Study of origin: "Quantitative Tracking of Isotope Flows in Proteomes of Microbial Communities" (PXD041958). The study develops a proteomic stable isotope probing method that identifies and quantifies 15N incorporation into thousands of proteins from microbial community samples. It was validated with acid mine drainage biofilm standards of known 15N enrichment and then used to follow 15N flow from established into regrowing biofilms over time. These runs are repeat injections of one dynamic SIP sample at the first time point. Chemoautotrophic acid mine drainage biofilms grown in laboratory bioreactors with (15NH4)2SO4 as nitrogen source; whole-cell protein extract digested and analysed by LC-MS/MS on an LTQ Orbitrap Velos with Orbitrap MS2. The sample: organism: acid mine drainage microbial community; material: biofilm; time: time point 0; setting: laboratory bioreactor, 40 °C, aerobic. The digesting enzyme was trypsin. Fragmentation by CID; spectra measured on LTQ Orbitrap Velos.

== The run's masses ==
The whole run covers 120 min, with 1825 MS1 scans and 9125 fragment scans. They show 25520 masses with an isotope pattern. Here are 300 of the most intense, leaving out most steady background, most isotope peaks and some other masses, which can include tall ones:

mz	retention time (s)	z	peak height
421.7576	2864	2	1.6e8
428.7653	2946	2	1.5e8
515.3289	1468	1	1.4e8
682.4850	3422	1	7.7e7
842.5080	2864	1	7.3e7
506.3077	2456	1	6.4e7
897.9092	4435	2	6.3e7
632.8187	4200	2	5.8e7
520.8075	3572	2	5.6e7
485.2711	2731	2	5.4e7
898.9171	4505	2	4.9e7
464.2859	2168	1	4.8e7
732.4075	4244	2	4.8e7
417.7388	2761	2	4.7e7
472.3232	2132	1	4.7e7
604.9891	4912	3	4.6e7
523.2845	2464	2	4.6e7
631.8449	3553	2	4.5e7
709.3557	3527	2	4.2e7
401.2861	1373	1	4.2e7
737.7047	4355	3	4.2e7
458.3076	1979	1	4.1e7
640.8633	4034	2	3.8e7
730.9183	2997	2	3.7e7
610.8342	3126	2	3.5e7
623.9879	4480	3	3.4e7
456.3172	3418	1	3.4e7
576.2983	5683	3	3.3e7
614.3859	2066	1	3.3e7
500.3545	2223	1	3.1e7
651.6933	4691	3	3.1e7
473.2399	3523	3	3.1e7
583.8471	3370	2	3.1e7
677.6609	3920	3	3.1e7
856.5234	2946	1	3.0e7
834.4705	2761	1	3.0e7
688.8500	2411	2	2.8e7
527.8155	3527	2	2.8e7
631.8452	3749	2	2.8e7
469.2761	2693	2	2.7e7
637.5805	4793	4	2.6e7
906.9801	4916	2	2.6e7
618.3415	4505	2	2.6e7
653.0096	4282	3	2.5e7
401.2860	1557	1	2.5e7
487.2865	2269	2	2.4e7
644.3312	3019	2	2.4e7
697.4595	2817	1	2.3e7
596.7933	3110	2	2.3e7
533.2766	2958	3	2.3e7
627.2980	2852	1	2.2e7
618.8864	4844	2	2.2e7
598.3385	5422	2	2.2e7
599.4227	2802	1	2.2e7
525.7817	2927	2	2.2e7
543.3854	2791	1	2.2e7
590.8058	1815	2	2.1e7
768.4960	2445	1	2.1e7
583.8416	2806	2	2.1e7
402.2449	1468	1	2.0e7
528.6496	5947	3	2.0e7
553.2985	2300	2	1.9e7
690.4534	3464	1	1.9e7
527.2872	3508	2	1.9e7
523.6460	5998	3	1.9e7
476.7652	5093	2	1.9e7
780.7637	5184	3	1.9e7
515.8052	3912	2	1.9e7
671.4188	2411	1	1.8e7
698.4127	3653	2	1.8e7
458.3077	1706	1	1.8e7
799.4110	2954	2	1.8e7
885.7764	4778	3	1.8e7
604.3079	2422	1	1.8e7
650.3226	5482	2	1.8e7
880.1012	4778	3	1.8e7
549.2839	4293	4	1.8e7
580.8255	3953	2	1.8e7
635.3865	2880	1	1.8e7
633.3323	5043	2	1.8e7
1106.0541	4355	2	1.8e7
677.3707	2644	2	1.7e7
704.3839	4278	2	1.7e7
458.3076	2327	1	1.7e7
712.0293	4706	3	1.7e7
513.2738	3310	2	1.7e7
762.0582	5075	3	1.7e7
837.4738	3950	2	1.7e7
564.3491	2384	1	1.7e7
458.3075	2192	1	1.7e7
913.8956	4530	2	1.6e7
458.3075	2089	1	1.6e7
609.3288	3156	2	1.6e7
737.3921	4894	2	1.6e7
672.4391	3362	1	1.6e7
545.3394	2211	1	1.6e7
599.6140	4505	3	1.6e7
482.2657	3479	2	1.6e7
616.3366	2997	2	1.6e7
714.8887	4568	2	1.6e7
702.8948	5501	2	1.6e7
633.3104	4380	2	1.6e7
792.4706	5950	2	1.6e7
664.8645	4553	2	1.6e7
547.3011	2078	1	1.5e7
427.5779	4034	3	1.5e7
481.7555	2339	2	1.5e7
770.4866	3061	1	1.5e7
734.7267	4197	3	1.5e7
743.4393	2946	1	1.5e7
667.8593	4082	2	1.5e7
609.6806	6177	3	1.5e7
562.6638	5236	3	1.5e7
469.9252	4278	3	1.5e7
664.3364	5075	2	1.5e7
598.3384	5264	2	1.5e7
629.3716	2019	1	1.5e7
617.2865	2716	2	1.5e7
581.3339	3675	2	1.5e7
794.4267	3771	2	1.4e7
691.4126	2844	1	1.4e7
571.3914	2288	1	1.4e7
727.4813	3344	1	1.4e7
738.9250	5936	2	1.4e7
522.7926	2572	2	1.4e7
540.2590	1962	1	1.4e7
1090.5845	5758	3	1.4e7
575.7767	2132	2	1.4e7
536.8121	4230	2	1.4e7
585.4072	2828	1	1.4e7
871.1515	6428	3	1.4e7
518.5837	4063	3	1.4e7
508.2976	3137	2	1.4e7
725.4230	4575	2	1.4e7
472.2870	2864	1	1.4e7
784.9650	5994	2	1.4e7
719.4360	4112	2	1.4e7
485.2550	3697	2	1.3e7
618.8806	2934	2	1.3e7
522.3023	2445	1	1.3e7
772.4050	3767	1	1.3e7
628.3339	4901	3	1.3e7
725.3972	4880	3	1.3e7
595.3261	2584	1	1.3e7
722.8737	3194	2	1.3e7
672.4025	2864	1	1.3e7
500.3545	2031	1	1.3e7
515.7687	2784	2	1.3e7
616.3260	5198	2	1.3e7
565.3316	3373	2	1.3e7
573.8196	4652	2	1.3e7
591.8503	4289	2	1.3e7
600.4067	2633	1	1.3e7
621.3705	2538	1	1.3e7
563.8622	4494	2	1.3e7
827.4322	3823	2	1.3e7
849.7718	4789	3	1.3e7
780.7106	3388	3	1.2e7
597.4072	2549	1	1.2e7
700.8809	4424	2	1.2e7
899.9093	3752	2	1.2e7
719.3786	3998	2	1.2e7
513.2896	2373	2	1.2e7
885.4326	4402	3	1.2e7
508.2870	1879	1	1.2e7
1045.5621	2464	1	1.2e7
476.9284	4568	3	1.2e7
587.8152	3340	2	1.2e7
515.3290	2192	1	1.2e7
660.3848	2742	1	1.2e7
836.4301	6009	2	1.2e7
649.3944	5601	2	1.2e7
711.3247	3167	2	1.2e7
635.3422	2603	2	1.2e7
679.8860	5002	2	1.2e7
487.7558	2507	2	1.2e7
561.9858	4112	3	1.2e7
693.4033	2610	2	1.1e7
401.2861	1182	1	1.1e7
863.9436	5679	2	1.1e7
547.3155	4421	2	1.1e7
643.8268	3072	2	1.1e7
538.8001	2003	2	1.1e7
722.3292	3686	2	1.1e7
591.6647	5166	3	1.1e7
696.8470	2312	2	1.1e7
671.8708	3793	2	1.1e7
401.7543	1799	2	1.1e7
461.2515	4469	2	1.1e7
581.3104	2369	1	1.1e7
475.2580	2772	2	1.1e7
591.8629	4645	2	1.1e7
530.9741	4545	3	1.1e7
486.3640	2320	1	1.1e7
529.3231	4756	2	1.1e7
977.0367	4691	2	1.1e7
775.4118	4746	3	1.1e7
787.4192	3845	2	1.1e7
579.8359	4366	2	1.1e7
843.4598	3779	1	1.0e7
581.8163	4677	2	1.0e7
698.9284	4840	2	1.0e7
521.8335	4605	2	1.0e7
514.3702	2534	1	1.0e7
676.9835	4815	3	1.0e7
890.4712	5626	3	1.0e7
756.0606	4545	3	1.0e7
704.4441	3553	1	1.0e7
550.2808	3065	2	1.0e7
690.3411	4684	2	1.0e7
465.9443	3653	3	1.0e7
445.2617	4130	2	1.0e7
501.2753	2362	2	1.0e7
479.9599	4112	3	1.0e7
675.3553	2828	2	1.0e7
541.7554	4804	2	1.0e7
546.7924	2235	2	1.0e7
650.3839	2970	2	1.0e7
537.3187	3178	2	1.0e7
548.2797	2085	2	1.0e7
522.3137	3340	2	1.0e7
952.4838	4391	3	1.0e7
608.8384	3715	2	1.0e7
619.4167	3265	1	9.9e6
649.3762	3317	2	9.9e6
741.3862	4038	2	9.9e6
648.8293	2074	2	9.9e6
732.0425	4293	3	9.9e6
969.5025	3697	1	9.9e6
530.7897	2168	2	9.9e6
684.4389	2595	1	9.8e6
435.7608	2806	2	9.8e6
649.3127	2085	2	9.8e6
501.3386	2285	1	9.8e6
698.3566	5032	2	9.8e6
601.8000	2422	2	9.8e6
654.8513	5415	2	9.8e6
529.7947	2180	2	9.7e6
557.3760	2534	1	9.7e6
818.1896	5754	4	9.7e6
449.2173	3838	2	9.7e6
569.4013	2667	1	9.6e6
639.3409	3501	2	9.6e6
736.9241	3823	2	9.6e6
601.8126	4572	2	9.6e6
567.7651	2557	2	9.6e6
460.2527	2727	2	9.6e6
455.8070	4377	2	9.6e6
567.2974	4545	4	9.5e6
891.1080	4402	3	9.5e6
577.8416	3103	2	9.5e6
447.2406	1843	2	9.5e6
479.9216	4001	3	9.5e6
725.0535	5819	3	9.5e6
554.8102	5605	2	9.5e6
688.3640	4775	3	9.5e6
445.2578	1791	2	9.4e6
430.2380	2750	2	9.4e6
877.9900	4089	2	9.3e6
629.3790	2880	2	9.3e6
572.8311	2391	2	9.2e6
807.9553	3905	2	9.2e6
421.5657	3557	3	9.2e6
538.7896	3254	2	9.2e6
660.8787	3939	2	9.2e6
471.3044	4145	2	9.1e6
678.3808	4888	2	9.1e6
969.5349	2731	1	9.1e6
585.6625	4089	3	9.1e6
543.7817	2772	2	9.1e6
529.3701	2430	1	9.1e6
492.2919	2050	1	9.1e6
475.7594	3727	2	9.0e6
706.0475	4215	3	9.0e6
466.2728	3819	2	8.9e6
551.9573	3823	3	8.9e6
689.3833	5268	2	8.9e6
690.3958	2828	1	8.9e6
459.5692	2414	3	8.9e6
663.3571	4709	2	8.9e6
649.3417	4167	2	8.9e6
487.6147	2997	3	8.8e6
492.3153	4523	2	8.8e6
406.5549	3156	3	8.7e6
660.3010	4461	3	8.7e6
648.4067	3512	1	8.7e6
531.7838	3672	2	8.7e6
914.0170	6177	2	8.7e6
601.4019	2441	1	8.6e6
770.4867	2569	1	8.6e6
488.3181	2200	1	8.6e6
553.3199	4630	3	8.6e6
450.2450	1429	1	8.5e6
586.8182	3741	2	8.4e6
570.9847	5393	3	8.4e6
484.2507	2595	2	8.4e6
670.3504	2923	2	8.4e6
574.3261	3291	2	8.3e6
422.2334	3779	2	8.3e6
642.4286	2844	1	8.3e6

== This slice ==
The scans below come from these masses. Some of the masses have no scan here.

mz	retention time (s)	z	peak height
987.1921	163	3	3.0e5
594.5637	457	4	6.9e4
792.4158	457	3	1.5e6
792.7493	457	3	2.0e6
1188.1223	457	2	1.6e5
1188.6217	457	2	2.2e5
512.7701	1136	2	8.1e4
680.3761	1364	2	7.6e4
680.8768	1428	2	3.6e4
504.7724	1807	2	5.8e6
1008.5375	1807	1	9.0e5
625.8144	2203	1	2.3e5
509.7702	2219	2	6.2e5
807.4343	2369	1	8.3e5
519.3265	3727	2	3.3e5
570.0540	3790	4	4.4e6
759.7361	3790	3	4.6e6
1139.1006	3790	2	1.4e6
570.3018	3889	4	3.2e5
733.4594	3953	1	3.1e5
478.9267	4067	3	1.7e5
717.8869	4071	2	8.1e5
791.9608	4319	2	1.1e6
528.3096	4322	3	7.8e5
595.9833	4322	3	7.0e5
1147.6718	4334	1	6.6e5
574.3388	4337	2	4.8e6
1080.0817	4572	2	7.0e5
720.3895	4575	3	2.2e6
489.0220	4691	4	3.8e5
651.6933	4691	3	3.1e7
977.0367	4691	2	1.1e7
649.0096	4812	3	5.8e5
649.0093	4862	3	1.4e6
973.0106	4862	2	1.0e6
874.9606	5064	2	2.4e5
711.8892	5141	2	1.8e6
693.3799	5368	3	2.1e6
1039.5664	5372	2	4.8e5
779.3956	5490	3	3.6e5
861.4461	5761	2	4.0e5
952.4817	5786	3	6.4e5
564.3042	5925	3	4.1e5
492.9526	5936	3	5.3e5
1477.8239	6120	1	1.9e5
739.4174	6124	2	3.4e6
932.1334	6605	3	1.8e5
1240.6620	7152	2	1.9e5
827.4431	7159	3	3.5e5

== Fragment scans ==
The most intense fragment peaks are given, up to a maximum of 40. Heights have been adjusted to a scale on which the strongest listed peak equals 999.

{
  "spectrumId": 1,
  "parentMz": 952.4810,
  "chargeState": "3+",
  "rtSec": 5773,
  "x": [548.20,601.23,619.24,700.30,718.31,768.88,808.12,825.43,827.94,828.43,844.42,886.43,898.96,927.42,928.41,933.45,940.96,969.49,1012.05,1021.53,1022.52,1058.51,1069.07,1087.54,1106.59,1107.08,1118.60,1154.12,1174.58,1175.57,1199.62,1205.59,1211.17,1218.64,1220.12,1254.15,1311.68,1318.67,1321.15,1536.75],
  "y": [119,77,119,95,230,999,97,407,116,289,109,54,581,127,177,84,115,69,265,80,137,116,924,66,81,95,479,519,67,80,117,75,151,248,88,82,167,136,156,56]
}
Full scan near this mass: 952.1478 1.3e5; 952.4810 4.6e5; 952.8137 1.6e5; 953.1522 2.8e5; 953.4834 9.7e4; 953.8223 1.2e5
Identified fragments: 548.20 [b5], 601.23 [b6-H2O], 619.24 [b6], 700.30 [b7-H2O], 718.31 [b7], 768.88 [y15^2], 825.43 [y16^2], 898.96 [y17^2], 927.42 [b9-H2O], 928.41 [b9-NH3], 1012.05 [y19^2], 1058.51 [b10], 1069.07 [y20^2], 1118.60 [y21^2], 1154.12 [y22^2], 1205.59 [b11], 1218.64 [y23^2], 1254.15 [y24^2], 1311.68 [y25^2], 1318.67 [b12], 1536.75 [y15]
Ranking:
- MTDAEAVNIIFLPGFSTADKVTDVSGR as its M+1 isotope	90%

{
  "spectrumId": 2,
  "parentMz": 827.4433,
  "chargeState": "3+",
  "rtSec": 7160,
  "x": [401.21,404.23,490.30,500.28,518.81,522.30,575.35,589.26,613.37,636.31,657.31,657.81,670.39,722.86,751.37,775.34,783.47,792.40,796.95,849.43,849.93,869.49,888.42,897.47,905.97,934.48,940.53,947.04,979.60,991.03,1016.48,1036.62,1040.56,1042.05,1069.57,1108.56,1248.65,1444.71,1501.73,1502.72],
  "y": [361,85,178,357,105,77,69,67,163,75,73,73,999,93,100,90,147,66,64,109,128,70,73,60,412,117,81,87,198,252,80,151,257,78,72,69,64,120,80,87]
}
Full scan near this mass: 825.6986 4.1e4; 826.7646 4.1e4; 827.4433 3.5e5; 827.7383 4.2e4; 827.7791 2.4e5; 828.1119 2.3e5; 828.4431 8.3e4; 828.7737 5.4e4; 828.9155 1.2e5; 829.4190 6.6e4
Identified fragments: 401.21 [y3], 490.30 [y9^2], 500.28 [y4], 518.81 [y10^2], 575.35 [y11^2], 589.26 [b5], 613.37 [y5], 670.39 [y6], 775.34 [b6], 783.47 [y7], 796.95 [y15^2], 888.42 [b7], 979.60 [y9], 1016.48 [b8], 1036.62 [y10], 1444.71 [b12], 1501.73 [b13]
Ranking:
- SLDSWWLQESVLGPVLGIVPER	99%

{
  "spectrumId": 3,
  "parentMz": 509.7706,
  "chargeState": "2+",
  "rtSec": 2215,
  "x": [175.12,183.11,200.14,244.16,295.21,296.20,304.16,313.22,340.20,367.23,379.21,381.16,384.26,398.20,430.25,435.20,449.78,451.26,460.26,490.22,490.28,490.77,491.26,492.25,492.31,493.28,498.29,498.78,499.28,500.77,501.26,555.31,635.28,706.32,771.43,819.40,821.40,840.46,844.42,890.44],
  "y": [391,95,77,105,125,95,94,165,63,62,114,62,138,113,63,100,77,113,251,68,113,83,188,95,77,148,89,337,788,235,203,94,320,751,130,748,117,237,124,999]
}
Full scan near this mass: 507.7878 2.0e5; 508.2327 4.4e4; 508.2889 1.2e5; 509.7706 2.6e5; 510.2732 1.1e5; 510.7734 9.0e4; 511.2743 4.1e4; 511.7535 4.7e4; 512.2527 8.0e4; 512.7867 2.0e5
Identified fragments: 175.12 [y1], 183.11 [b2-NH3], 200.14 [b2], 295.21 [b3-H2O], 296.20 [b3-NH3], 304.16 [y2], 313.22 [b3], 367.23 [b4-NH3], 384.26 [b4], 435.20 [y3], 500.77 [precursor-H2O^2], 501.26 [precursor-NH3^2], 635.28 [y5], 706.32 [y6], 819.40 [y7], 844.42 [b8], 890.44 [y8]
Ranking:
- KAIAQ(+0.98)AMER	95%

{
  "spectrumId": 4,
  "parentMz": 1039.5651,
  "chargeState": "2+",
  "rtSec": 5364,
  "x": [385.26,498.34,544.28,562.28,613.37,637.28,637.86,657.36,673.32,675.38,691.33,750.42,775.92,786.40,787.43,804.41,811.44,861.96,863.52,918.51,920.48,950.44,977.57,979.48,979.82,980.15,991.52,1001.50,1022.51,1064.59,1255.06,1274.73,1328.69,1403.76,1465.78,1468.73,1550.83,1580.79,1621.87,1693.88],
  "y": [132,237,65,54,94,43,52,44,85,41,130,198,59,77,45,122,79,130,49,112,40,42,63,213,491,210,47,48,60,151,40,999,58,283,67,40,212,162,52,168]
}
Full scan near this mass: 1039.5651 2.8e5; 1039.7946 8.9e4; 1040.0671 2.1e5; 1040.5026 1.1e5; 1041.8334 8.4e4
Identified fragments: 385.26 [y3], 498.34 [y4], 613.37 [y5], 637.86 [y11^2], 657.36 [b6-H2O], 675.38 [b6], 750.42 [y6], 775.92 [y13^2], 786.40 [b7-H2O], 804.41 [b7], 811.44 [y14^2], 861.96 [y15^2], 863.52 [y7], 918.51 [y16^2], 1064.59 [y9], 1274.73 [y11], 1403.76 [y12], 1465.78 [b13], 1550.83 [y13], 1580.79 [b14], 1621.87 [y14], 1693.88 [b15]
Ranking:
- IEITAFEPISNIHDLPLR	99%

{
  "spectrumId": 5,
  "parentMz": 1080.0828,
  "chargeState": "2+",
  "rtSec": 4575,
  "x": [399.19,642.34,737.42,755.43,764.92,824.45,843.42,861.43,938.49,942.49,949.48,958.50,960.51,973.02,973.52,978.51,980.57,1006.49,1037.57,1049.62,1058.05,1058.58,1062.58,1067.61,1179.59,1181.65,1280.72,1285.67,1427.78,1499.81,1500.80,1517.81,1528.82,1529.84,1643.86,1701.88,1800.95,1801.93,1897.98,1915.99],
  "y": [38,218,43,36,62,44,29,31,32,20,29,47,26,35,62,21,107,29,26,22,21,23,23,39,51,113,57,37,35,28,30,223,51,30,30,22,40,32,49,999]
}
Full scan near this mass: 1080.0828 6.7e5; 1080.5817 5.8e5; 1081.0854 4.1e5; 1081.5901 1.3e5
Identified fragments: 399.19 [int. PSVD], 642.34 [y6], 737.42 [y7-H2O], 755.43 [y7], 764.92 [y14^2], 861.43 [b8-H2O], 958.50 [b18^2], 960.51 [b9-H2O], 973.02 [y18^2], 973.52 [y18^2 13C], 978.51 [b9], 980.57 [y9], 1067.61 [y10], 1179.59 [b11], 1181.65 [y11], 1280.72 [y12], 1427.78 [y13], 1499.81 [b14-H2O], 1500.80 [b14-NH3], 1517.81 [b14], 1528.82 [y14], 1643.86 [y15], 1800.95 [b17], 1897.98 [b18-H2O], 1915.99 [b18]
Ranking:
- TISTLDTFVNSPKLPSVDPK	99%

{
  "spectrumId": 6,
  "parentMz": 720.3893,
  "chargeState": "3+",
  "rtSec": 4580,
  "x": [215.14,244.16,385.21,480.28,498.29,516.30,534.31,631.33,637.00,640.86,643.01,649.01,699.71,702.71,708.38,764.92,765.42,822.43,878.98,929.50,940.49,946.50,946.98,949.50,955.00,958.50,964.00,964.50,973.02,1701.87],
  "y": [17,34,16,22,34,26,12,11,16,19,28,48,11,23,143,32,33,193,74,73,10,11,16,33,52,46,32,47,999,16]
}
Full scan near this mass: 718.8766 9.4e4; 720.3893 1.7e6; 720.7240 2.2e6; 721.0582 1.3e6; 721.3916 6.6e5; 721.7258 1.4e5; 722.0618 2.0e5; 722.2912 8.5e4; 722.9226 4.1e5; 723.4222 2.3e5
Same neutral mass as scan 5, in a different charge state and at about the same time. Shared peaks include that scan's b18^2, y14^2 and y18^2.
Identified fragments: 215.14 [b2], 244.16 [y2], 385.21 [b4-H2O], 498.29 [b5-H2O], 516.30 [b5], 534.31 [y10^2], 631.33 [b6], 640.86 [y12^2], 649.01 [y18^3], 764.92 [y14^2], 765.42 [y14^2 13C], 822.43 [y15^2], 878.98 [y16^2], 929.50 [y17^2], 949.50 [b18-H2O^2], 958.50 [b18^2], 964.00 [y18-H2O^2], 964.50 [y18-NH3^2], 973.02 [y18^2]
Ranking:
- TISTLDTFVNSPKLPSVDPK	90%

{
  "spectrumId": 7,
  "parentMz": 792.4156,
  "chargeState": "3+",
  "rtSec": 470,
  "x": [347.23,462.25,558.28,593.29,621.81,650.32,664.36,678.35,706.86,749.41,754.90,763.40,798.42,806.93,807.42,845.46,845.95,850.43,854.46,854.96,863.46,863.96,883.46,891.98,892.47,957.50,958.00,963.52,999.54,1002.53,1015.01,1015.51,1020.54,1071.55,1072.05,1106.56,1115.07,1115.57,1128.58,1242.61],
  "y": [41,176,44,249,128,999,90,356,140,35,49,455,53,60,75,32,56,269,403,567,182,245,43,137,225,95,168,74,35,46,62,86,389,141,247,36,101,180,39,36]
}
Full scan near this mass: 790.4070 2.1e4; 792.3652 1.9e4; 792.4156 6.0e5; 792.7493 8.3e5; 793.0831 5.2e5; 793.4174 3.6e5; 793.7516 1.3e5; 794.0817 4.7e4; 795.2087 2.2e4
Identified fragments: 347.23 [y3], 462.25 [y4], 558.28 [b5], 593.29 [y5], 621.81 [b11^2], 650.32 [y6], 678.35 [b12^2], 706.86 [b13^2], 754.90 [b14-NH3^2], 763.40 [y7], 798.42 [b15-NH3^2], 806.93 [b15^2], 807.42 [b15^2 13C], 850.43 [y8], 854.46 [b16-H2O^2], 854.96 [b16-NH3^2], 863.46 [b16^2], 863.96 [b16^2 13C], 883.46 [b17-NH3^2], 891.98 [b17^2], 892.47 [b17^2 13C], 957.50 [b18^2], 958.00 [b18^2 13C], 963.52 [y9], 999.54 [b9], 1002.53 [y10-H2O], 1015.01 [b19^2], 1015.51 [b19^2 13C], 1020.54 [y10], 1071.55 [b20^2], 1072.05 [b20^2 13C], 1106.56 [b21-NH3^2], 1115.07 [b21^2], 1115.57 [b21^2 13C], 1128.58 [b10], 1242.61 [b11]
Ranking:
- SLDEIKEALENIGLSLGMDLSK	99%

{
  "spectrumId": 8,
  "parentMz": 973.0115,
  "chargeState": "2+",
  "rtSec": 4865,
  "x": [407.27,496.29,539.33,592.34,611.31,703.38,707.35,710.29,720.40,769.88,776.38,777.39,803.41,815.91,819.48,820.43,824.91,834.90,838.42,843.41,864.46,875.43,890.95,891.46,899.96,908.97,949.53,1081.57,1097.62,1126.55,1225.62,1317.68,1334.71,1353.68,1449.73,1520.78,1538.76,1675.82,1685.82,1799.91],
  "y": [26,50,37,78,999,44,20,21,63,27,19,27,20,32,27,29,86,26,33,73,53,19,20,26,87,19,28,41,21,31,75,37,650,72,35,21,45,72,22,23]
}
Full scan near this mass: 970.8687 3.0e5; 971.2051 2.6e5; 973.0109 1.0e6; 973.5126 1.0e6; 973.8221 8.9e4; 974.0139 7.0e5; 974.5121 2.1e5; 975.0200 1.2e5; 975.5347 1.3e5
Identified fragments: 407.27 [y3], 496.29 [b4], 592.34 [y5], 611.31 [b5], 703.38 [y6-NH3], 720.40 [y6], 769.88 [b14^2], 834.90 [b15-NH3^2], 838.42 [y15^2], 843.41 [b15^2], 864.46 [b8], 890.95 [b16-H2O^2], 891.46 [b16-H2O^2 13C], 899.96 [b16^2], 1081.57 [y9], 1126.55 [b10], 1225.62 [b11], 1317.68 [y12-NH3], 1334.71 [y12], 1353.68 [b12], 1449.73 [y13], 1538.76 [b14], 1675.82 [y15], 1685.82 [b15]
Ranking:
- LRPEN(+0.98)GPVDFVQGQFLK	98%

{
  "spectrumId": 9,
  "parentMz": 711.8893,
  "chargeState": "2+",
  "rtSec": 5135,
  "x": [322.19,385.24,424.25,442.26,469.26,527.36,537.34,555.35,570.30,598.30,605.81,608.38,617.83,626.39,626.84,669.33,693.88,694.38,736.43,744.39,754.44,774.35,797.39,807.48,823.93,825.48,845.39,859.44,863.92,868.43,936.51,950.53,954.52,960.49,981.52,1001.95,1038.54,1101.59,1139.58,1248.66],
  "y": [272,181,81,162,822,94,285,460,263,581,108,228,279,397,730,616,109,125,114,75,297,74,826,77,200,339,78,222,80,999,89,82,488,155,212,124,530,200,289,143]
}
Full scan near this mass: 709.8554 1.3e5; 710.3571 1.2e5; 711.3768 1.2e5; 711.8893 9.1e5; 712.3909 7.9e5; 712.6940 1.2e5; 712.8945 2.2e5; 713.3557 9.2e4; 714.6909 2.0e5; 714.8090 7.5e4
Identified fragments: 322.19 [y2], 385.24 [b4], 424.25 [b5-H2O], 442.26 [b5], 469.26 [y3], 537.34 [b6-H2O], 555.35 [b6], 570.30 [y10^2], 598.30 [y4], 608.38 [b7-H2O], 617.83 [y11-H2O^2], 626.39 [b7], 626.84 [y11^2], 669.33 [y5], 736.43 [b8-H2O], 754.44 [b8], 797.39 [y6], 807.48 [b9-H2O], 825.48 [b9], 868.43 [y7], 936.51 [b10-H2O], 954.52 [b10], 981.52 [y8], 1038.54 [y9], 1101.59 [b11], 1139.58 [y10], 1248.66 [b12]
Ranking:
- VALTGLAQAEFFR	99%

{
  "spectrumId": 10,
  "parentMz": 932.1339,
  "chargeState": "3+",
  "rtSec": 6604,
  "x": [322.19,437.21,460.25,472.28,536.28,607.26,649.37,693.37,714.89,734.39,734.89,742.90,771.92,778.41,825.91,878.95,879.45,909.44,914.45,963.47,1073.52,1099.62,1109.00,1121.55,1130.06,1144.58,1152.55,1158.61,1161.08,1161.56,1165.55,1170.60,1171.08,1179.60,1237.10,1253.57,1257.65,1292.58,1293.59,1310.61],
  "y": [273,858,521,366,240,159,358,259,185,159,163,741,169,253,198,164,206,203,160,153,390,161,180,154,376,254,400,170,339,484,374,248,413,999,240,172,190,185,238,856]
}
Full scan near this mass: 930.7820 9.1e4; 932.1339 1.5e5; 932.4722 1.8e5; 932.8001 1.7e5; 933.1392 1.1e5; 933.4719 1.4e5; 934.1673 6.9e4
Identified fragments: 322.19 [y2], 437.21 [y3], 536.28 [y4], 649.37 [y5], 693.37 [b13^2], 734.39 [b14-NH3^2], 742.90 [b14^2], 778.41 [y6], 825.91 [y14^2], 878.95 [b17^2], 879.45 [b17^2 13C], 909.44 [y7], 1073.52 [b20^2], 1121.55 [b21-NH3^2], 1130.06 [b21^2], 1144.58 [b11], 1152.55 [y9], 1170.60 [b22-H2O^2], 1171.08 [b22-NH3^2], 1179.60 [b22^2], 1237.10 [b23^2], 1253.57 [y10], 1257.65 [b12], 1292.58 [y11-H2O], 1293.59 [y11-NH3], 1310.61 [y11]
Ranking:
- SSGKTDIENLVLQVGTNQ(+0.98)MELVDFR	85%
- SSGKTDIENLVLQVGTN(+0.98)QMELVDFR	15%

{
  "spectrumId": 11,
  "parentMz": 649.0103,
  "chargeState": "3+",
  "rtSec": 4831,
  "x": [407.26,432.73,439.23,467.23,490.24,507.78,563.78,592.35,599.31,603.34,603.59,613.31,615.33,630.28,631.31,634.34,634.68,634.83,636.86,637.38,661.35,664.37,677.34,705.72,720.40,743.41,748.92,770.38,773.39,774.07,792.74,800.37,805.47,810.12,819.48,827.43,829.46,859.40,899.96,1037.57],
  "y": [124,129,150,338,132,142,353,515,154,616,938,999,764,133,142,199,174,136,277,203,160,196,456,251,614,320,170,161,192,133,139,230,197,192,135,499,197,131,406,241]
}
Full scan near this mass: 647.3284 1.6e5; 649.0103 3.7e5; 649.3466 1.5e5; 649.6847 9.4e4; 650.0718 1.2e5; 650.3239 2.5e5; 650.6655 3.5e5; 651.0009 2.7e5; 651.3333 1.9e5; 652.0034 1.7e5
The same neutral mass as scan 8, in a different charge state. Shared peaks include that scan's b16^2, y3, y5 and y6.
Identified fragments: 407.26 [y3], 432.73 [b8^2], 490.24 [b9^2], 563.78 [b10^2], 592.35 [y5], 613.31 [b11^2], 677.34 [b12^2], 720.40 [y6], 899.96 [b16^2]
Ranking:
- LRPEN(+0.98)GPVDFVQGQFLK	65%

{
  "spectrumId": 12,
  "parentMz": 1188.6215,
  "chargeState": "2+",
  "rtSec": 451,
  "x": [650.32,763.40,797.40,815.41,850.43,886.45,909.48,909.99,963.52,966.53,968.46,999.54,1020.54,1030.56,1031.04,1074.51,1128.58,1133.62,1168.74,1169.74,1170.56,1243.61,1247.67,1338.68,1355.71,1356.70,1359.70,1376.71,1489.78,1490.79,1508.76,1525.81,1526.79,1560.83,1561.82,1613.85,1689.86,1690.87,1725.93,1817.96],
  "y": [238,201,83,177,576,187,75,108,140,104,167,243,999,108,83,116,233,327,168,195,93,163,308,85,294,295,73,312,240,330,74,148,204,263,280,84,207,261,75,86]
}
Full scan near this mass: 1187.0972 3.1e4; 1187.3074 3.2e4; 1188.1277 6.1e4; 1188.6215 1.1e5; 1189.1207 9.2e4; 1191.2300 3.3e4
Identified fragments: 650.32 [y6], 763.40 [y7], 797.40 [b7-H2O], 815.41 [b7], 850.43 [y8], 886.45 [b8], 909.48 [y17^2], 909.99 [y17^2 13C], 963.52 [y9], 999.54 [b9], 1020.54 [y10], 1030.56 [y19^2], 1128.58 [b10], 1133.62 [y11], 1247.67 [y12], 1338.68 [b12-NH3], 1355.71 [b12], 1376.71 [y13], 1489.78 [y14], 1490.79 [y14 13C], 1525.81 [b14], 1560.83 [y15], 1561.82 [y15 13C], 1689.86 [y16], 1690.87 [y16 13C], 1725.93 [b16], 1817.96 [y17]
Ranking:
- SLDEIKEALENIGLSLGMDLSK as its M+1 isotope	99%

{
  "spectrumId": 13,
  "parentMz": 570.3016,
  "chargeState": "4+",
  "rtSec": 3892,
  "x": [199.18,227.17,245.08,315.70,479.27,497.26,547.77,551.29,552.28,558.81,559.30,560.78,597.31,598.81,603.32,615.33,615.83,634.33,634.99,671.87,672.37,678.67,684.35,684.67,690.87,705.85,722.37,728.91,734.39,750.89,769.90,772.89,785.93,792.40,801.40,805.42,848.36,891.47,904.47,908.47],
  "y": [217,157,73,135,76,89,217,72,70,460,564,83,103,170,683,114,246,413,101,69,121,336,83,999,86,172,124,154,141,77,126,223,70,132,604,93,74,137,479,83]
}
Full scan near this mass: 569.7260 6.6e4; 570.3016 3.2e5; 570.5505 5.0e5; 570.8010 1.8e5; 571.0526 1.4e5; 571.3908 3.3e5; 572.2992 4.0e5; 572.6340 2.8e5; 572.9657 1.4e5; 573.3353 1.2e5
Identified fragments: 199.18 [a2], 227.17 [b2], 245.08 [int. N(+0.98)E], 598.81 [y10^2], 603.32 [y17^3], 634.33 [y11^2], 684.67 [y19^3], 690.87 [y12^2], 722.37 [y20^3], 734.39 [y13^2], 769.90 [y14^2], 805.42 [y15^2], 904.47 [y17^2]
Ranking:
- IIN(+0.98)EPTAASLAYGLDSKKEEK	80%
- IINEPTAASLAYGLDSKKEEK as its M+1 isotope	10%

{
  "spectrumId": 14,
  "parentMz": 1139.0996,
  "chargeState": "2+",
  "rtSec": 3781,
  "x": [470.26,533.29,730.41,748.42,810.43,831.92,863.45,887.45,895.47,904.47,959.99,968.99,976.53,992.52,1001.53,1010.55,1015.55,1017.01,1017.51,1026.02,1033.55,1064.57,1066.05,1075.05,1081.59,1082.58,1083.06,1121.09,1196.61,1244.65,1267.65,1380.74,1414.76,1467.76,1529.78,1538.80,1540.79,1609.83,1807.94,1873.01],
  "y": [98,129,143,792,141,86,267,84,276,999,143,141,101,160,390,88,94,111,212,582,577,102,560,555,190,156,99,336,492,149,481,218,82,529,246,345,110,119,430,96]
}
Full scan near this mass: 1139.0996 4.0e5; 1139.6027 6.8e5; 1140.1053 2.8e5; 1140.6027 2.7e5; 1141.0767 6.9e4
Identified fragments: 470.26 [b4], 533.29 [y4], 730.41 [y6-H2O], 748.42 [y6], 810.43 [b8], 863.45 [y7], 895.47 [y17-H2O^2], 904.47 [y17^2], 959.99 [y18-H2O^2], 968.99 [y18^2], 976.53 [y8], 1001.53 [b19^2], 1010.55 [b10], 1015.55 [y9-H2O], 1017.01 [y19-H2O^2], 1017.51 [y19-NH3^2], 1026.02 [y19^2], 1033.55 [y9], 1064.57 [b11-NH3], 1066.05 [b20^2], 1081.59 [b11], 1196.61 [y10], 1244.65 [b12], 1267.65 [y11], 1380.74 [y12], 1414.76 [b14], 1467.76 [y13], 1529.78 [b15], 1538.80 [y14], 1609.83 [y15], 1807.94 [y17], 1873.01 [b18]
Ranking:
- IINEPTAASLAYGLDSKKEEK	99%

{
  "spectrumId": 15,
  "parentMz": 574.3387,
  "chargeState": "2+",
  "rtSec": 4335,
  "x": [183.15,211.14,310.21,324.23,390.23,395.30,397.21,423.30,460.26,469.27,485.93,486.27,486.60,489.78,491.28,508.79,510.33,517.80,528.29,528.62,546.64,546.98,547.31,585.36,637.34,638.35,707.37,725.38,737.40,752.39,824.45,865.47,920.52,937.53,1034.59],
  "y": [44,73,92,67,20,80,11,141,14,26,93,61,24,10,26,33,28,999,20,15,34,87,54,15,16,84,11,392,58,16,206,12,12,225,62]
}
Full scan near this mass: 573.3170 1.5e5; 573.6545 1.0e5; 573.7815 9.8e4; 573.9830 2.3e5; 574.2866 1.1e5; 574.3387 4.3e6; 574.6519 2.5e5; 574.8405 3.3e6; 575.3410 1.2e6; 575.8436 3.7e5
Identified fragments: 183.15 [a2], 211.14 [b2], 310.21 [int. PLV], 324.23 [b3], 390.23 [y4], 395.30 [a4], 423.30 [b4], 460.26 [y9-H2O^2], 469.27 [y9^2], 491.28 [y5], 508.79 [y10-H2O^2], 510.33 [b5], 517.80 [y10^2], 638.35 [y6], 707.37 [y7-H2O], 725.38 [y7], 824.45 [y8], 937.53 [y9], 1034.59 [y10]
Ranking:
- IPLVSFTGSVK	99%

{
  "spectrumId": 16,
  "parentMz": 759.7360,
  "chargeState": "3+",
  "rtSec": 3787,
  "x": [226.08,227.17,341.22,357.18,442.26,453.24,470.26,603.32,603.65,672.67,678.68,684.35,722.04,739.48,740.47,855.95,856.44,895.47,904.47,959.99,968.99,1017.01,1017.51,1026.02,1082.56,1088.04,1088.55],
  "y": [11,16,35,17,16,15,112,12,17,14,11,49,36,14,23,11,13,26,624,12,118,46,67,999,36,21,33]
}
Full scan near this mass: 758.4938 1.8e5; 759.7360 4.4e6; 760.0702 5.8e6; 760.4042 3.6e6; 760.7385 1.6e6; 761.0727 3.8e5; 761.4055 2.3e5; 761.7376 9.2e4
The same neutral mass as scan 14, in a different charge state and at about the same time. Shared peaks include that scan's b4, y17^2, y18^2 and y19^2.
Identified fragments: 227.17 [b2], 341.22 [b3], 357.18 [int. INE], 442.26 [a4], 453.24 [b4-NH3], 470.26 [b4], 684.35 [y19^3], 722.04 [y20^3], 855.95 [y16^2], 895.47 [y17-H2O^2], 904.47 [y17^2], 959.99 [y18-H2O^2], 968.99 [y18^2], 1017.01 [y19-H2O^2], 1017.51 [y19-NH3^2], 1026.02 [y19^2], 1082.56 [y20^2]
Ranking:
- IINEPTAASLAYGLDSKKEEK	90%

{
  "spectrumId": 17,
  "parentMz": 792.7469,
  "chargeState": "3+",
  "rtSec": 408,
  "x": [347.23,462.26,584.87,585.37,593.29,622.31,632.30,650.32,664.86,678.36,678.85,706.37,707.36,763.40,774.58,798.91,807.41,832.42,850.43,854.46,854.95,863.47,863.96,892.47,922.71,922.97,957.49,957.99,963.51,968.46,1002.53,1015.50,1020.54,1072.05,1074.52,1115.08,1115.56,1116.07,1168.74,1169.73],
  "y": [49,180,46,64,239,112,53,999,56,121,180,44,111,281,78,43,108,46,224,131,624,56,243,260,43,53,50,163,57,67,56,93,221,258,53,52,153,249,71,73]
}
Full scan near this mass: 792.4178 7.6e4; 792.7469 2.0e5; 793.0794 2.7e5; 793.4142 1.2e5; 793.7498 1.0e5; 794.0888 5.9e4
Compared with scan 7, this peptide measures about 0.99 Da heavier. The peaks in common include scan 7's y3, y4, y5, y6, y7, y8, y9 and y10. Shifted by that mass, divided by the ion's charge: that scan's b11^2 to 622.31, b12^2 to 678.85, b13^2 to 707.36, b15^2 to 807.41, b16^2 to 863.96.
Identified fragments: 347.23 [y3], 462.26 [y4], 593.29 [y5], 622.31 [b11^2], 632.30 [y6-H2O], 650.32 [y6], 678.85 [b12^2], 707.36 [b13^2], 763.40 [y7], 798.91 [b15-NH3^2], 807.41 [b15^2], 832.42 [y8-H2O], 850.43 [y8], 854.95 [b16-H2O^2], 863.96 [b16^2], 892.47 [b17^2], 957.99 [b18^2], 963.51 [y9], 1002.53 [y10-H2O], 1015.50 [b19^2], 1020.54 [y10], 1072.05 [b20^2], 1115.56 [b21^2], 1116.07 [b21^2 13C]
Ranking:
- SLDEIKEALEN(+0.98)IGLSLGMDLSK	80%

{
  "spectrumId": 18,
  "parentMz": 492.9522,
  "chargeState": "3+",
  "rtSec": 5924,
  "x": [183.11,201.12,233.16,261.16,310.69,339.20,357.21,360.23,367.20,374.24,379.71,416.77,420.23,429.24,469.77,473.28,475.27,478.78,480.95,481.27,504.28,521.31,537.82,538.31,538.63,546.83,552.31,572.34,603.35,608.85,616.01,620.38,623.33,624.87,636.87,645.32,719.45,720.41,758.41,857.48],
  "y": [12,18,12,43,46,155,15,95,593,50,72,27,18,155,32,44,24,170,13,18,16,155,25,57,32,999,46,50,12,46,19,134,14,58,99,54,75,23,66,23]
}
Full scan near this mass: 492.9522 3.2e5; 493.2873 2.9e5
Identified fragments: 261.16 [y3], 310.69 [y6^2], 360.23 [y4], 420.23 [b8-H2O^2], 429.24 [b8^2], 603.35 [y6-NH3], 608.85 [b11^2], 620.38 [y6], 857.48 [b8]
Ranking:
- LKSGKEVDFIVGGK	15%
- IKSGKEVDFIVGGK	15%
- LKSGKEDVFIVGGK	15%

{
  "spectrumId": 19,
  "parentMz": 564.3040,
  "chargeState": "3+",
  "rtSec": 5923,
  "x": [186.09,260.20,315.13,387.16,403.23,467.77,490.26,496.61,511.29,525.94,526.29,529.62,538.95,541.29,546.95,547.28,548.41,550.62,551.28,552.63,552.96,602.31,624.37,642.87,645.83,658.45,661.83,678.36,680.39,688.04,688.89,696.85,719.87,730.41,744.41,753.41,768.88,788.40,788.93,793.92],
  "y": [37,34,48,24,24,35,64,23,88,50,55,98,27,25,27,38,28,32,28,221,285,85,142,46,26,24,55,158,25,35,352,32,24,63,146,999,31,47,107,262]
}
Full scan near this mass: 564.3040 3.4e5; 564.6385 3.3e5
Identified fragments: 186.09 [b2], 260.20 [y2], 315.13 [b3], 467.77 [y7^2], 511.29 [y8^2], 526.29 [y13^3], 624.37 [y10^2], 688.89 [y11^2], 744.41 [y12-H2O^2], 753.41 [y12^2], 788.93 [y13^2]
Ranking:
- NAEEILSLFREELK	99%

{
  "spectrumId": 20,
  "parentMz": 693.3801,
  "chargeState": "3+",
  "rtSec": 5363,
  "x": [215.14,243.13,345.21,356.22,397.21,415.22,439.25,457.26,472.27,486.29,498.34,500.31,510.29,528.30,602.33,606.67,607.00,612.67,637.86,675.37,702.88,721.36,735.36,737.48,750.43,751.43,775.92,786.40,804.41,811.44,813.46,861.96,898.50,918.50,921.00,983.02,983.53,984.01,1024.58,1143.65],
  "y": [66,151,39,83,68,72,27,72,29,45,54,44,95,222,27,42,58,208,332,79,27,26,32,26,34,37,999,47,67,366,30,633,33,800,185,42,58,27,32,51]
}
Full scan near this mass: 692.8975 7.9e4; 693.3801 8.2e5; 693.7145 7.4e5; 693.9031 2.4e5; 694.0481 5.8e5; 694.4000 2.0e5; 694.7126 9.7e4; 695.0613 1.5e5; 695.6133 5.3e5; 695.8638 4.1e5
Same neutral mass as scan 4, in a different charge state and at about the same time. Recurring here: that scan's b7, y4, y6, y11^2, y13^2, y14^2, y15^2 and y16^2.
Identified fragments: 215.14 [a2], 243.13 [b2], 356.22 [b3], 415.22 [int. EITA], 439.25 [b4-H2O], 457.26 [b4], 498.34 [y4], 500.31 [a5], 510.29 [b5-H2O], 528.30 [b5], 612.67 [y16^3], 637.86 [y11^2], 675.37 [b6], 750.43 [y6], 775.92 [y13^2], 786.40 [b7-H2O], 804.41 [b7], 811.44 [y14^2], 861.96 [y15^2], 918.50 [y16^2], 983.02 [y17^2], 983.53 [y17^2 13C]
Ranking:
- IEITAFEPISNIHDLPLR	99%

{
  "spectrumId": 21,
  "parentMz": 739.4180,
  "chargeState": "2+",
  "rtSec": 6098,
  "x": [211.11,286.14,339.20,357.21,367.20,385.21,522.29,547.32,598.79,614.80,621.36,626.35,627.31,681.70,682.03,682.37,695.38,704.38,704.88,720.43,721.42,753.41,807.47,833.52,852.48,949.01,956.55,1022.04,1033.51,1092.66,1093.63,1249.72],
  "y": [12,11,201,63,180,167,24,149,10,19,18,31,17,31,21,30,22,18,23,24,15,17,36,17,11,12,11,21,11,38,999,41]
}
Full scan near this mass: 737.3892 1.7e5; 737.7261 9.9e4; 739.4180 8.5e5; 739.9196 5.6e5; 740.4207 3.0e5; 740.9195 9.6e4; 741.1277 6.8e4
Identified fragments: 211.11 [b2-H2O], 286.14 [b3], 357.21 [y3-H2O], 367.20 [b4-H2O], 385.21 [b4], 522.29 [y4], 547.32 [y9^2], 621.36 [y5], 627.31 [b6-H2O], 720.43 [y6], 833.52 [y7], 956.55 [b9], 1093.63 [y9], 1249.72 [y11]
Ranking:
- Q(+0.98)VGVPYIVVFLN(+0.98)K	98%

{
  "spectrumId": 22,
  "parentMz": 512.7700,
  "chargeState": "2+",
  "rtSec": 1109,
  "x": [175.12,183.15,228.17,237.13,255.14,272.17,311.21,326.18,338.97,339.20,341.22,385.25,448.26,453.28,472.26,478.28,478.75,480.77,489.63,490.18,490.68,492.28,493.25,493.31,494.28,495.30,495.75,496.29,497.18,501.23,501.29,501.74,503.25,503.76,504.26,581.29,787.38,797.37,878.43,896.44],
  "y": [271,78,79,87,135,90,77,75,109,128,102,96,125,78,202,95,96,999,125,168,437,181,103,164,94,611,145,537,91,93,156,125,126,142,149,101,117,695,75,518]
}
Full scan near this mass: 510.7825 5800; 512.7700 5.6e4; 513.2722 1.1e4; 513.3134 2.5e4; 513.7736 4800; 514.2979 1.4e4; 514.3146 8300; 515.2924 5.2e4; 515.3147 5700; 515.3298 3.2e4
Identified fragments: 228.17 [b2], 480.77 [precursor-CH4SO^2], 503.76 [precursor-H2O^2], 504.26 [precursor-NH3^2], 581.29 [y5], 797.37 [y7], 878.43 [b8], 896.44 [y8]
Ranking:
- KVSEVM(+15.99)TSK	99%

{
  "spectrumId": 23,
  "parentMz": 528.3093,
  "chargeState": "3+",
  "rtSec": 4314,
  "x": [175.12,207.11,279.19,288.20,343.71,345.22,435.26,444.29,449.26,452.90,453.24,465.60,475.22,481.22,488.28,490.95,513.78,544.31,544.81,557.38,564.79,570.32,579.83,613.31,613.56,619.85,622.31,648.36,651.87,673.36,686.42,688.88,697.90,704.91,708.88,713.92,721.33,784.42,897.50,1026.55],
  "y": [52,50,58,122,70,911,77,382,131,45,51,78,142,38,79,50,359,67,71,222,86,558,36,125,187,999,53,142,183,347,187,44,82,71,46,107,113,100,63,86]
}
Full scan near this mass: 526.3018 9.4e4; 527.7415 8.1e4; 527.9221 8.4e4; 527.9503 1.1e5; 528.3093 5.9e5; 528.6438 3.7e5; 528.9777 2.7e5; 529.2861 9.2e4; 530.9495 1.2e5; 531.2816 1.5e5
Identified fragments: 175.12 [y1], 279.19 [y5^2], 288.20 [y2], 343.71 [y6^2], 345.22 [y3], 444.29 [y4], 449.26 [b9^2], 513.78 [b10^2], 557.38 [y5], 570.32 [b11^2], 619.85 [b12^2], 648.36 [b13^2], 686.42 [y6], 704.91 [b14^2], 713.92 [y13^2], 784.42 [b8], 897.50 [b9], 1026.55 [b10]
Ranking:
- GVVKVGDEIEIVGIR	99%

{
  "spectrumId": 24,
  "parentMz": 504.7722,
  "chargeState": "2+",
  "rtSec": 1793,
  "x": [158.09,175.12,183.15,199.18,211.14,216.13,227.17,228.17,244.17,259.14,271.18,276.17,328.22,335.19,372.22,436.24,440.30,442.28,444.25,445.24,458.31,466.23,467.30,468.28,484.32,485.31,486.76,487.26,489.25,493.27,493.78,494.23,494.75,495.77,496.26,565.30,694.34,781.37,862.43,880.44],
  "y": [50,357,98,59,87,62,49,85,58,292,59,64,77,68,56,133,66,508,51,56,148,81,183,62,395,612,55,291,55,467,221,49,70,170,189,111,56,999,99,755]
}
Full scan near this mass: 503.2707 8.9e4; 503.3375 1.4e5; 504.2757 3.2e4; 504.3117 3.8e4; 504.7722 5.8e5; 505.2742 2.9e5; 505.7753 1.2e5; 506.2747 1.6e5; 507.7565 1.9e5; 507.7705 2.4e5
Relative to scan 22, this peptide measures about 16.00 Da lighter. Recurring here: that scan's b2. Moved by the same mass: that scan's b8 to 862.43, y5 to 565.30, y7 to 781.37, y8 to 880.44.
Identified fragments: 211.14 [b2-NH3], 216.13 [y2-H2O], 228.17 [b2], 335.19 [y3], 466.23 [y4], 495.77 [precursor-H2O^2], 496.26 [precursor-NH3^2], 565.30 [y5], 694.34 [y6], 781.37 [y7], 862.43 [b8], 880.44 [y8]
Ranking:
- KVSEVMTSK	99%

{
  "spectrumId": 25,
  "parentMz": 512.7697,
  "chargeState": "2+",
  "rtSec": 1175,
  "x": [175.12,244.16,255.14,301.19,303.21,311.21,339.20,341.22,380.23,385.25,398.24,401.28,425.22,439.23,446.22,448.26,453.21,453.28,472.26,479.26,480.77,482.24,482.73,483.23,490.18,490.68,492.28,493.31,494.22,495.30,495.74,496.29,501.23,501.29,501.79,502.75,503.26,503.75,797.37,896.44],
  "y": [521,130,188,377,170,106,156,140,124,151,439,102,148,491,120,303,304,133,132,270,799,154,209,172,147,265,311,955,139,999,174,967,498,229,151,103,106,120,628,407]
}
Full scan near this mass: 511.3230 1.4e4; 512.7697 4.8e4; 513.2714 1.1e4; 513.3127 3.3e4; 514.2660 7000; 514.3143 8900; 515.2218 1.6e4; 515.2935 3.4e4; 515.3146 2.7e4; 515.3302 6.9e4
Relative to scan 24, the neutral mass is about 15.99 Da heavier. Moved by the same mass: scan 24's y4 to 482.24, y7 to 797.37, y8 to 896.44.
Identified fragments: 480.77 [precursor-CH4SO^2], 482.24 [y4], 797.37 [y7], 896.44 [y8]
Ranking:
- KVSEVM(+15.99)TSK	90%

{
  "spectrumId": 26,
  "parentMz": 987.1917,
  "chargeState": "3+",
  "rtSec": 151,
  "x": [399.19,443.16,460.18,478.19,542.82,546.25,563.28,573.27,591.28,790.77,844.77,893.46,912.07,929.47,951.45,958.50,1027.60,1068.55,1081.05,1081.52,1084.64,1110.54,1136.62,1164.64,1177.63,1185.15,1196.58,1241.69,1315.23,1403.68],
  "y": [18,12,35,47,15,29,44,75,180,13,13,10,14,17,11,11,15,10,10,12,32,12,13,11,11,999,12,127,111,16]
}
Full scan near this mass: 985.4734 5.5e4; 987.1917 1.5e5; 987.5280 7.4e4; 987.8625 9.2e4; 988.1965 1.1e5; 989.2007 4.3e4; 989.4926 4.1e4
Identified fragments: 460.18 [b5-H2O], 478.19 [b5], 542.82 [y11^2], 563.28 [a6], 573.27 [b6-H2O], 591.28 [b6], 1027.60 [y20^2], 1084.64 [y11], 1136.62 [y22^2], 1185.15 [y23^2], 1241.69 [y24^2], 1315.23 [y25^2]
Ranking:
- SGGEFIPSMVLEDLISTVPGVGEVAVTKK	60%

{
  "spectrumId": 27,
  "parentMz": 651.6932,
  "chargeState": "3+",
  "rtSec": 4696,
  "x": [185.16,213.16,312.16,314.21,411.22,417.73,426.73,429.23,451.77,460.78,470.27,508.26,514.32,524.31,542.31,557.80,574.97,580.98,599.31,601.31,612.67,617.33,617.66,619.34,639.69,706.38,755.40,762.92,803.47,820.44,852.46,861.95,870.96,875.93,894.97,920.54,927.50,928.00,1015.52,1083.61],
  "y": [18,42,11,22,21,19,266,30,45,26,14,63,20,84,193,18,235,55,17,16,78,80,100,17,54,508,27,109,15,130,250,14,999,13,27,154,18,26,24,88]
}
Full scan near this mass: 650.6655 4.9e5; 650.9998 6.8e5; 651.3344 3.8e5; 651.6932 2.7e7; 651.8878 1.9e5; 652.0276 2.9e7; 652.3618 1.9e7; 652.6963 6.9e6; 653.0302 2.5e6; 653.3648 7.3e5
Identified fragments: 185.16 [a2], 213.16 [b2], 314.21 [b3], 411.22 [b4-H2O], 417.73 [y8-H2O^2], 426.73 [y8^2], 429.23 [b4], 470.27 [y4], 508.26 [y9^2], 514.32 [a5], 524.31 [b5-H2O], 542.31 [b5], 557.80 [y10^2], 580.98 [y16^3], 599.31 [y5], 601.31 [y11^2], 706.38 [y13^2], 755.40 [y7], 762.92 [y14^2], 820.44 [y15^2], 852.46 [y8], 861.95 [y16-H2O^2], 870.96 [y16^2], 894.97 [b17-H2O^2], 920.54 [b9-H2O], 927.50 [y17^2], 928.00 [y17^2 13C], 1015.52 [y9], 1083.61 [b10-H2O]
Ranking:
- VLTDLPLSVYPGVESVHK	99%

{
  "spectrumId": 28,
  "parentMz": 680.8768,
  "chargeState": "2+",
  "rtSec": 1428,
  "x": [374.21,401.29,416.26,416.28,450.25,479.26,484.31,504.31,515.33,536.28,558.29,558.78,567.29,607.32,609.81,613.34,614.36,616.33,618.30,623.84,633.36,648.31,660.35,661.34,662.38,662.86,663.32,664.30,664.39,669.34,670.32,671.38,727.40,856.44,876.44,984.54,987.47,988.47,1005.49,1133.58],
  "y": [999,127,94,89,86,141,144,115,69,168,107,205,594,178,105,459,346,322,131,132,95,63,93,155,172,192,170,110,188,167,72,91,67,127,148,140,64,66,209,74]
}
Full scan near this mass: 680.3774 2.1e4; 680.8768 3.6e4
Identified fragments: 484.31 [b4], 504.31 [y4], 558.29 [y9-H2O^2], 558.78 [y9-NH3^2], 567.29 [y9^2], 607.32 [b10^2], 616.33 [y5-NH3], 623.84 [y10^2], 633.36 [y5], 671.38 [precursor-H2O^2], 727.40 [b6], 856.44 [b7], 876.44 [y7], 984.54 [b8], 987.47 [y8-H2O], 988.47 [y8-NH3], 1005.49 [y8], 1133.58 [y9]
Ranking:
- ILKENEEKTQK as its M+1 isotope	99%

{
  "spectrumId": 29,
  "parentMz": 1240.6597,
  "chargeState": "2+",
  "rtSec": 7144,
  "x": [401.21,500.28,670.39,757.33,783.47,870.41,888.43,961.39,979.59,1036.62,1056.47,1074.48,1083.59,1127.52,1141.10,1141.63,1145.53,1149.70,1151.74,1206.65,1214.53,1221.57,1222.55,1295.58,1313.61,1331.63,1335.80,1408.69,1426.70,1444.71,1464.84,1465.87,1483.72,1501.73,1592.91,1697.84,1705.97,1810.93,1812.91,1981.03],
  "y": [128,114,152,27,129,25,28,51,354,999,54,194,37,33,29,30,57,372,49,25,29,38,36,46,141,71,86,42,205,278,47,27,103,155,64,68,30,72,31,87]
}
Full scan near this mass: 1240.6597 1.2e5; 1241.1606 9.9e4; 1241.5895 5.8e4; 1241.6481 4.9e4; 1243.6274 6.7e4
Same neutral mass as scan 2, in a different charge state and at about the same time. Shared peaks include that scan's b12, b13, y3, y4, y6, y7, y9 and y10.
Identified fragments: 401.21 [y3], 500.28 [y4], 670.39 [y6], 757.33 [b6-H2O], 783.47 [y7], 870.41 [b7-H2O], 888.43 [b7], 979.59 [y9], 1036.62 [y10], 1127.52 [b9-H2O], 1145.53 [b9], 1149.70 [y11], 1313.61 [b11-H2O], 1331.63 [b11], 1335.80 [y13], 1426.70 [b12-H2O], 1444.71 [b12], 1464.84 [y14], 1483.72 [b13-H2O], 1501.73 [b13], 1592.91 [y15], 1697.84 [b15], 1705.97 [y16], 1810.93 [b16], 1981.03 [b18]
Ranking:
- SLDSWWLQESVLGPVLGIVPER	99%

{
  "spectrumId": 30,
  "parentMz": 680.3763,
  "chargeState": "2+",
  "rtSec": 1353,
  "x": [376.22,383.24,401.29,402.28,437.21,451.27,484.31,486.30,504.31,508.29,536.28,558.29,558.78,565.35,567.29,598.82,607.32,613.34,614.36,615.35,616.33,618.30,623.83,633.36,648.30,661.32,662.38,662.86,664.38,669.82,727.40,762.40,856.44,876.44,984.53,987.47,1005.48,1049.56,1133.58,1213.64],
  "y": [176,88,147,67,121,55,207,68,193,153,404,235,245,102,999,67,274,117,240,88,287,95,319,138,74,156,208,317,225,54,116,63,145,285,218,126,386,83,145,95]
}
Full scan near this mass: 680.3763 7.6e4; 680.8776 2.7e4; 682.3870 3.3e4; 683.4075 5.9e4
Identified fragments: 376.22 [y3], 484.31 [b4], 486.30 [y4-H2O], 504.31 [y4], 558.29 [y9-H2O^2], 558.78 [y9-NH3^2], 567.29 [y9^2], 598.82 [b10-NH3^2], 607.32 [b10^2], 615.35 [y5-H2O], 616.33 [y5-NH3], 623.83 [y10^2], 633.36 [y5], 727.40 [b6], 762.40 [y6], 856.44 [b7], 876.44 [y7], 984.53 [b8], 987.47 [y8-H2O], 1005.48 [y8], 1133.58 [y9], 1213.64 [b10]
Ranking:
- ILKENEEKTQK	99%

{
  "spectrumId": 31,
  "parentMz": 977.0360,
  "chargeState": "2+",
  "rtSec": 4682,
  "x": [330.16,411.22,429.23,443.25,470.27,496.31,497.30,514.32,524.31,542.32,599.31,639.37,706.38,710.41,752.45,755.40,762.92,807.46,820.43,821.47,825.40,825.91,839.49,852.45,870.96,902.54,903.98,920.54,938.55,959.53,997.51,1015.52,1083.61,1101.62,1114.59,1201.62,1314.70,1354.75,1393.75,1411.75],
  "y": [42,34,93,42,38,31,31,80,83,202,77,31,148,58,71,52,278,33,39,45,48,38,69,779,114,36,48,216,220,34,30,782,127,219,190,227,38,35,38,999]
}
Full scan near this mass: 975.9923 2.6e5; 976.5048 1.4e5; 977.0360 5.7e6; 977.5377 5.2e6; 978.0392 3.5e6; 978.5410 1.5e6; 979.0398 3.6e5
Same neutral mass as scan 27, in a different charge state and at about the same time. Shared peaks include scan 27's y5, y7, y8, y9, y13^2, y14^2, y15^2 and y16^2.
Identified fragments: 330.16 [int. LTD], 411.22 [b4-H2O], 429.23 [b4], 443.25 [int. LTDL], 470.27 [y4], 514.32 [a5], 524.31 [b5-H2O], 542.32 [b5], 599.31 [y5], 639.37 [b6], 706.38 [y13^2], 752.45 [b7], 755.40 [y7], 762.92 [y14^2], 820.43 [y15^2], 821.47 [b8-H2O], 839.49 [b8], 852.45 [y8], 870.96 [y16^2], 903.98 [b17^2], 920.54 [b9-H2O], 938.55 [b9], 997.51 [y9-H2O], 1015.52 [y9], 1083.61 [b10-H2O], 1101.62 [b10], 1114.59 [y10], 1201.62 [y11], 1314.70 [y12], 1354.75 [b13], 1393.75 [y13-H2O], 1411.75 [y13]
Ranking:
- VLTDLPLSVYPGVESVHK	99%

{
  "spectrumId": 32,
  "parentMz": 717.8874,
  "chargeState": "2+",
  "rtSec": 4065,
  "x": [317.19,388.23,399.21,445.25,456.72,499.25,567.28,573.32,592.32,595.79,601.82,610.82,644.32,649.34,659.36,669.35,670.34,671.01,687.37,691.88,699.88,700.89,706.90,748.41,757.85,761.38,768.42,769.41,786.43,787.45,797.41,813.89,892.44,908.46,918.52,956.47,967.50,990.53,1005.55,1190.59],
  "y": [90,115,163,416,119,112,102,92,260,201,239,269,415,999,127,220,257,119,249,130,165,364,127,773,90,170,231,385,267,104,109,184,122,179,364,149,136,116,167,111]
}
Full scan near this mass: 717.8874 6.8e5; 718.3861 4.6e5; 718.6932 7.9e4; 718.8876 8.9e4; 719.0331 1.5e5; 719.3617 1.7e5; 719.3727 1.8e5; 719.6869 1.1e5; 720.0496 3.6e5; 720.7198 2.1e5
Identified fragments: 317.19 [y3], 388.23 [y4], 445.25 [y5], 499.25 [b5-H2O], 592.32 [y6], 601.82 [y13-H2O^2], 610.82 [y13^2], 649.34 [y7], 669.35 [b7-H2O], 670.34 [b7-NH3], 687.37 [b7], 748.41 [y8], 768.42 [b8-H2O], 769.41 [b8-NH3], 786.43 [b8], 918.52 [y10], 990.53 [b10], 1005.55 [y11]
Ranking:
- TLNTSGIVGFGAAAR	99%

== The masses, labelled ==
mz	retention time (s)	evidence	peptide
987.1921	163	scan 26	SGGEFIPSMVLEDLISTVPGVGEVAVTKK (uncertain)
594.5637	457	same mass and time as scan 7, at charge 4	SLDEIKEALENIGLSLGMDLSK
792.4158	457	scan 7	SLDEIKEALENIGLSLGMDLSK
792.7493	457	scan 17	SLDEIKEALEN(+0.98)IGLSLGMDLSK (uncertain)
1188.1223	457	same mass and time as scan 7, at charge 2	SLDEIKEALENIGLSLGMDLSK
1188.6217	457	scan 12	SLDEIKEALENIGLSLGMDLSK as its M+1 isotope
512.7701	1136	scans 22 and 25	KVSEVM(+15.99)TSK
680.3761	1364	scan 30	ILKENEEKTQK
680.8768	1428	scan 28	ILKENEEKTQK as its M+1 isotope
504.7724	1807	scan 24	KVSEVMTSK
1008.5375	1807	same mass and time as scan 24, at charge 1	KVSEVMTSK
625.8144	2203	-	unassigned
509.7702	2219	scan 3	KAIAQ(+0.98)AMER
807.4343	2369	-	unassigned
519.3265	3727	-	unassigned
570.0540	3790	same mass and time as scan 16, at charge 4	IINEPTAASLAYGLDSKKEEK
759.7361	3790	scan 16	IINEPTAASLAYGLDSKKEEK
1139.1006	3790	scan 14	IINEPTAASLAYGLDSKKEEK
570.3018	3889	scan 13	IIN(+0.98)EPTAASLAYGLDSKKEEK (uncertain)
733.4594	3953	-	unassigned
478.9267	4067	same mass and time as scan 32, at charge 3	TLNTSGIVGFGAAAR
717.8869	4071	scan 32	TLNTSGIVGFGAAAR
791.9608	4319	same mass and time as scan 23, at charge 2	GVVKVGDEIEIVGIR
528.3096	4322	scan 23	GVVKVGDEIEIVGIR
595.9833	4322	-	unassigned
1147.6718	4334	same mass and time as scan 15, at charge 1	IPLVSFTGSVK
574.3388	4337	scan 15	IPLVSFTGSVK
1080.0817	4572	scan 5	TISTLDTFVNSPKLPSVDPK
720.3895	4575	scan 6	TISTLDTFVNSPKLPSVDPK
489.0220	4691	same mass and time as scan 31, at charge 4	VLTDLPLSVYPGVESVHK
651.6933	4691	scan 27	VLTDLPLSVYPGVESVHK
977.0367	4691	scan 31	VLTDLPLSVYPGVESVHK
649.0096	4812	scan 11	LRPEN(+0.98)GPVDFVQGQFLK (uncertain)
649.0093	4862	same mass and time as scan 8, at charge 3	LRPEN(+0.98)GPVDFVQGQFLK
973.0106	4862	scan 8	LRPEN(+0.98)GPVDFVQGQFLK
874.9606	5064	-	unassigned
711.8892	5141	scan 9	VALTGLAQAEFFR
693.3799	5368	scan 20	IEITAFEPISNIHDLPLR
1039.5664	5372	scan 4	IEITAFEPISNIHDLPLR
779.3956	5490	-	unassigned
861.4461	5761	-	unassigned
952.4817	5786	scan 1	MTDAEAVNIIFLPGFSTADKVTDVSGR as its M+1 isotope
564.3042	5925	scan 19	NAEEILSLFREELK
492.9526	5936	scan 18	LKSGKEVDFIVGGK (only a guess)
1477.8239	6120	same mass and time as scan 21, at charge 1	Q(+0.98)VGVPYIVVFLN(+0.98)K
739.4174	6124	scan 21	Q(+0.98)VGVPYIVVFLN(+0.98)K
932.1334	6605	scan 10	SSGKTDIENLVLQVGTNQ(+0.98)MELVDFR (site uncertain)
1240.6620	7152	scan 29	SLDSWWLQESVLGPVLGIVPER
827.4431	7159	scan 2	SLDSWWLQESVLGPVLGIVPER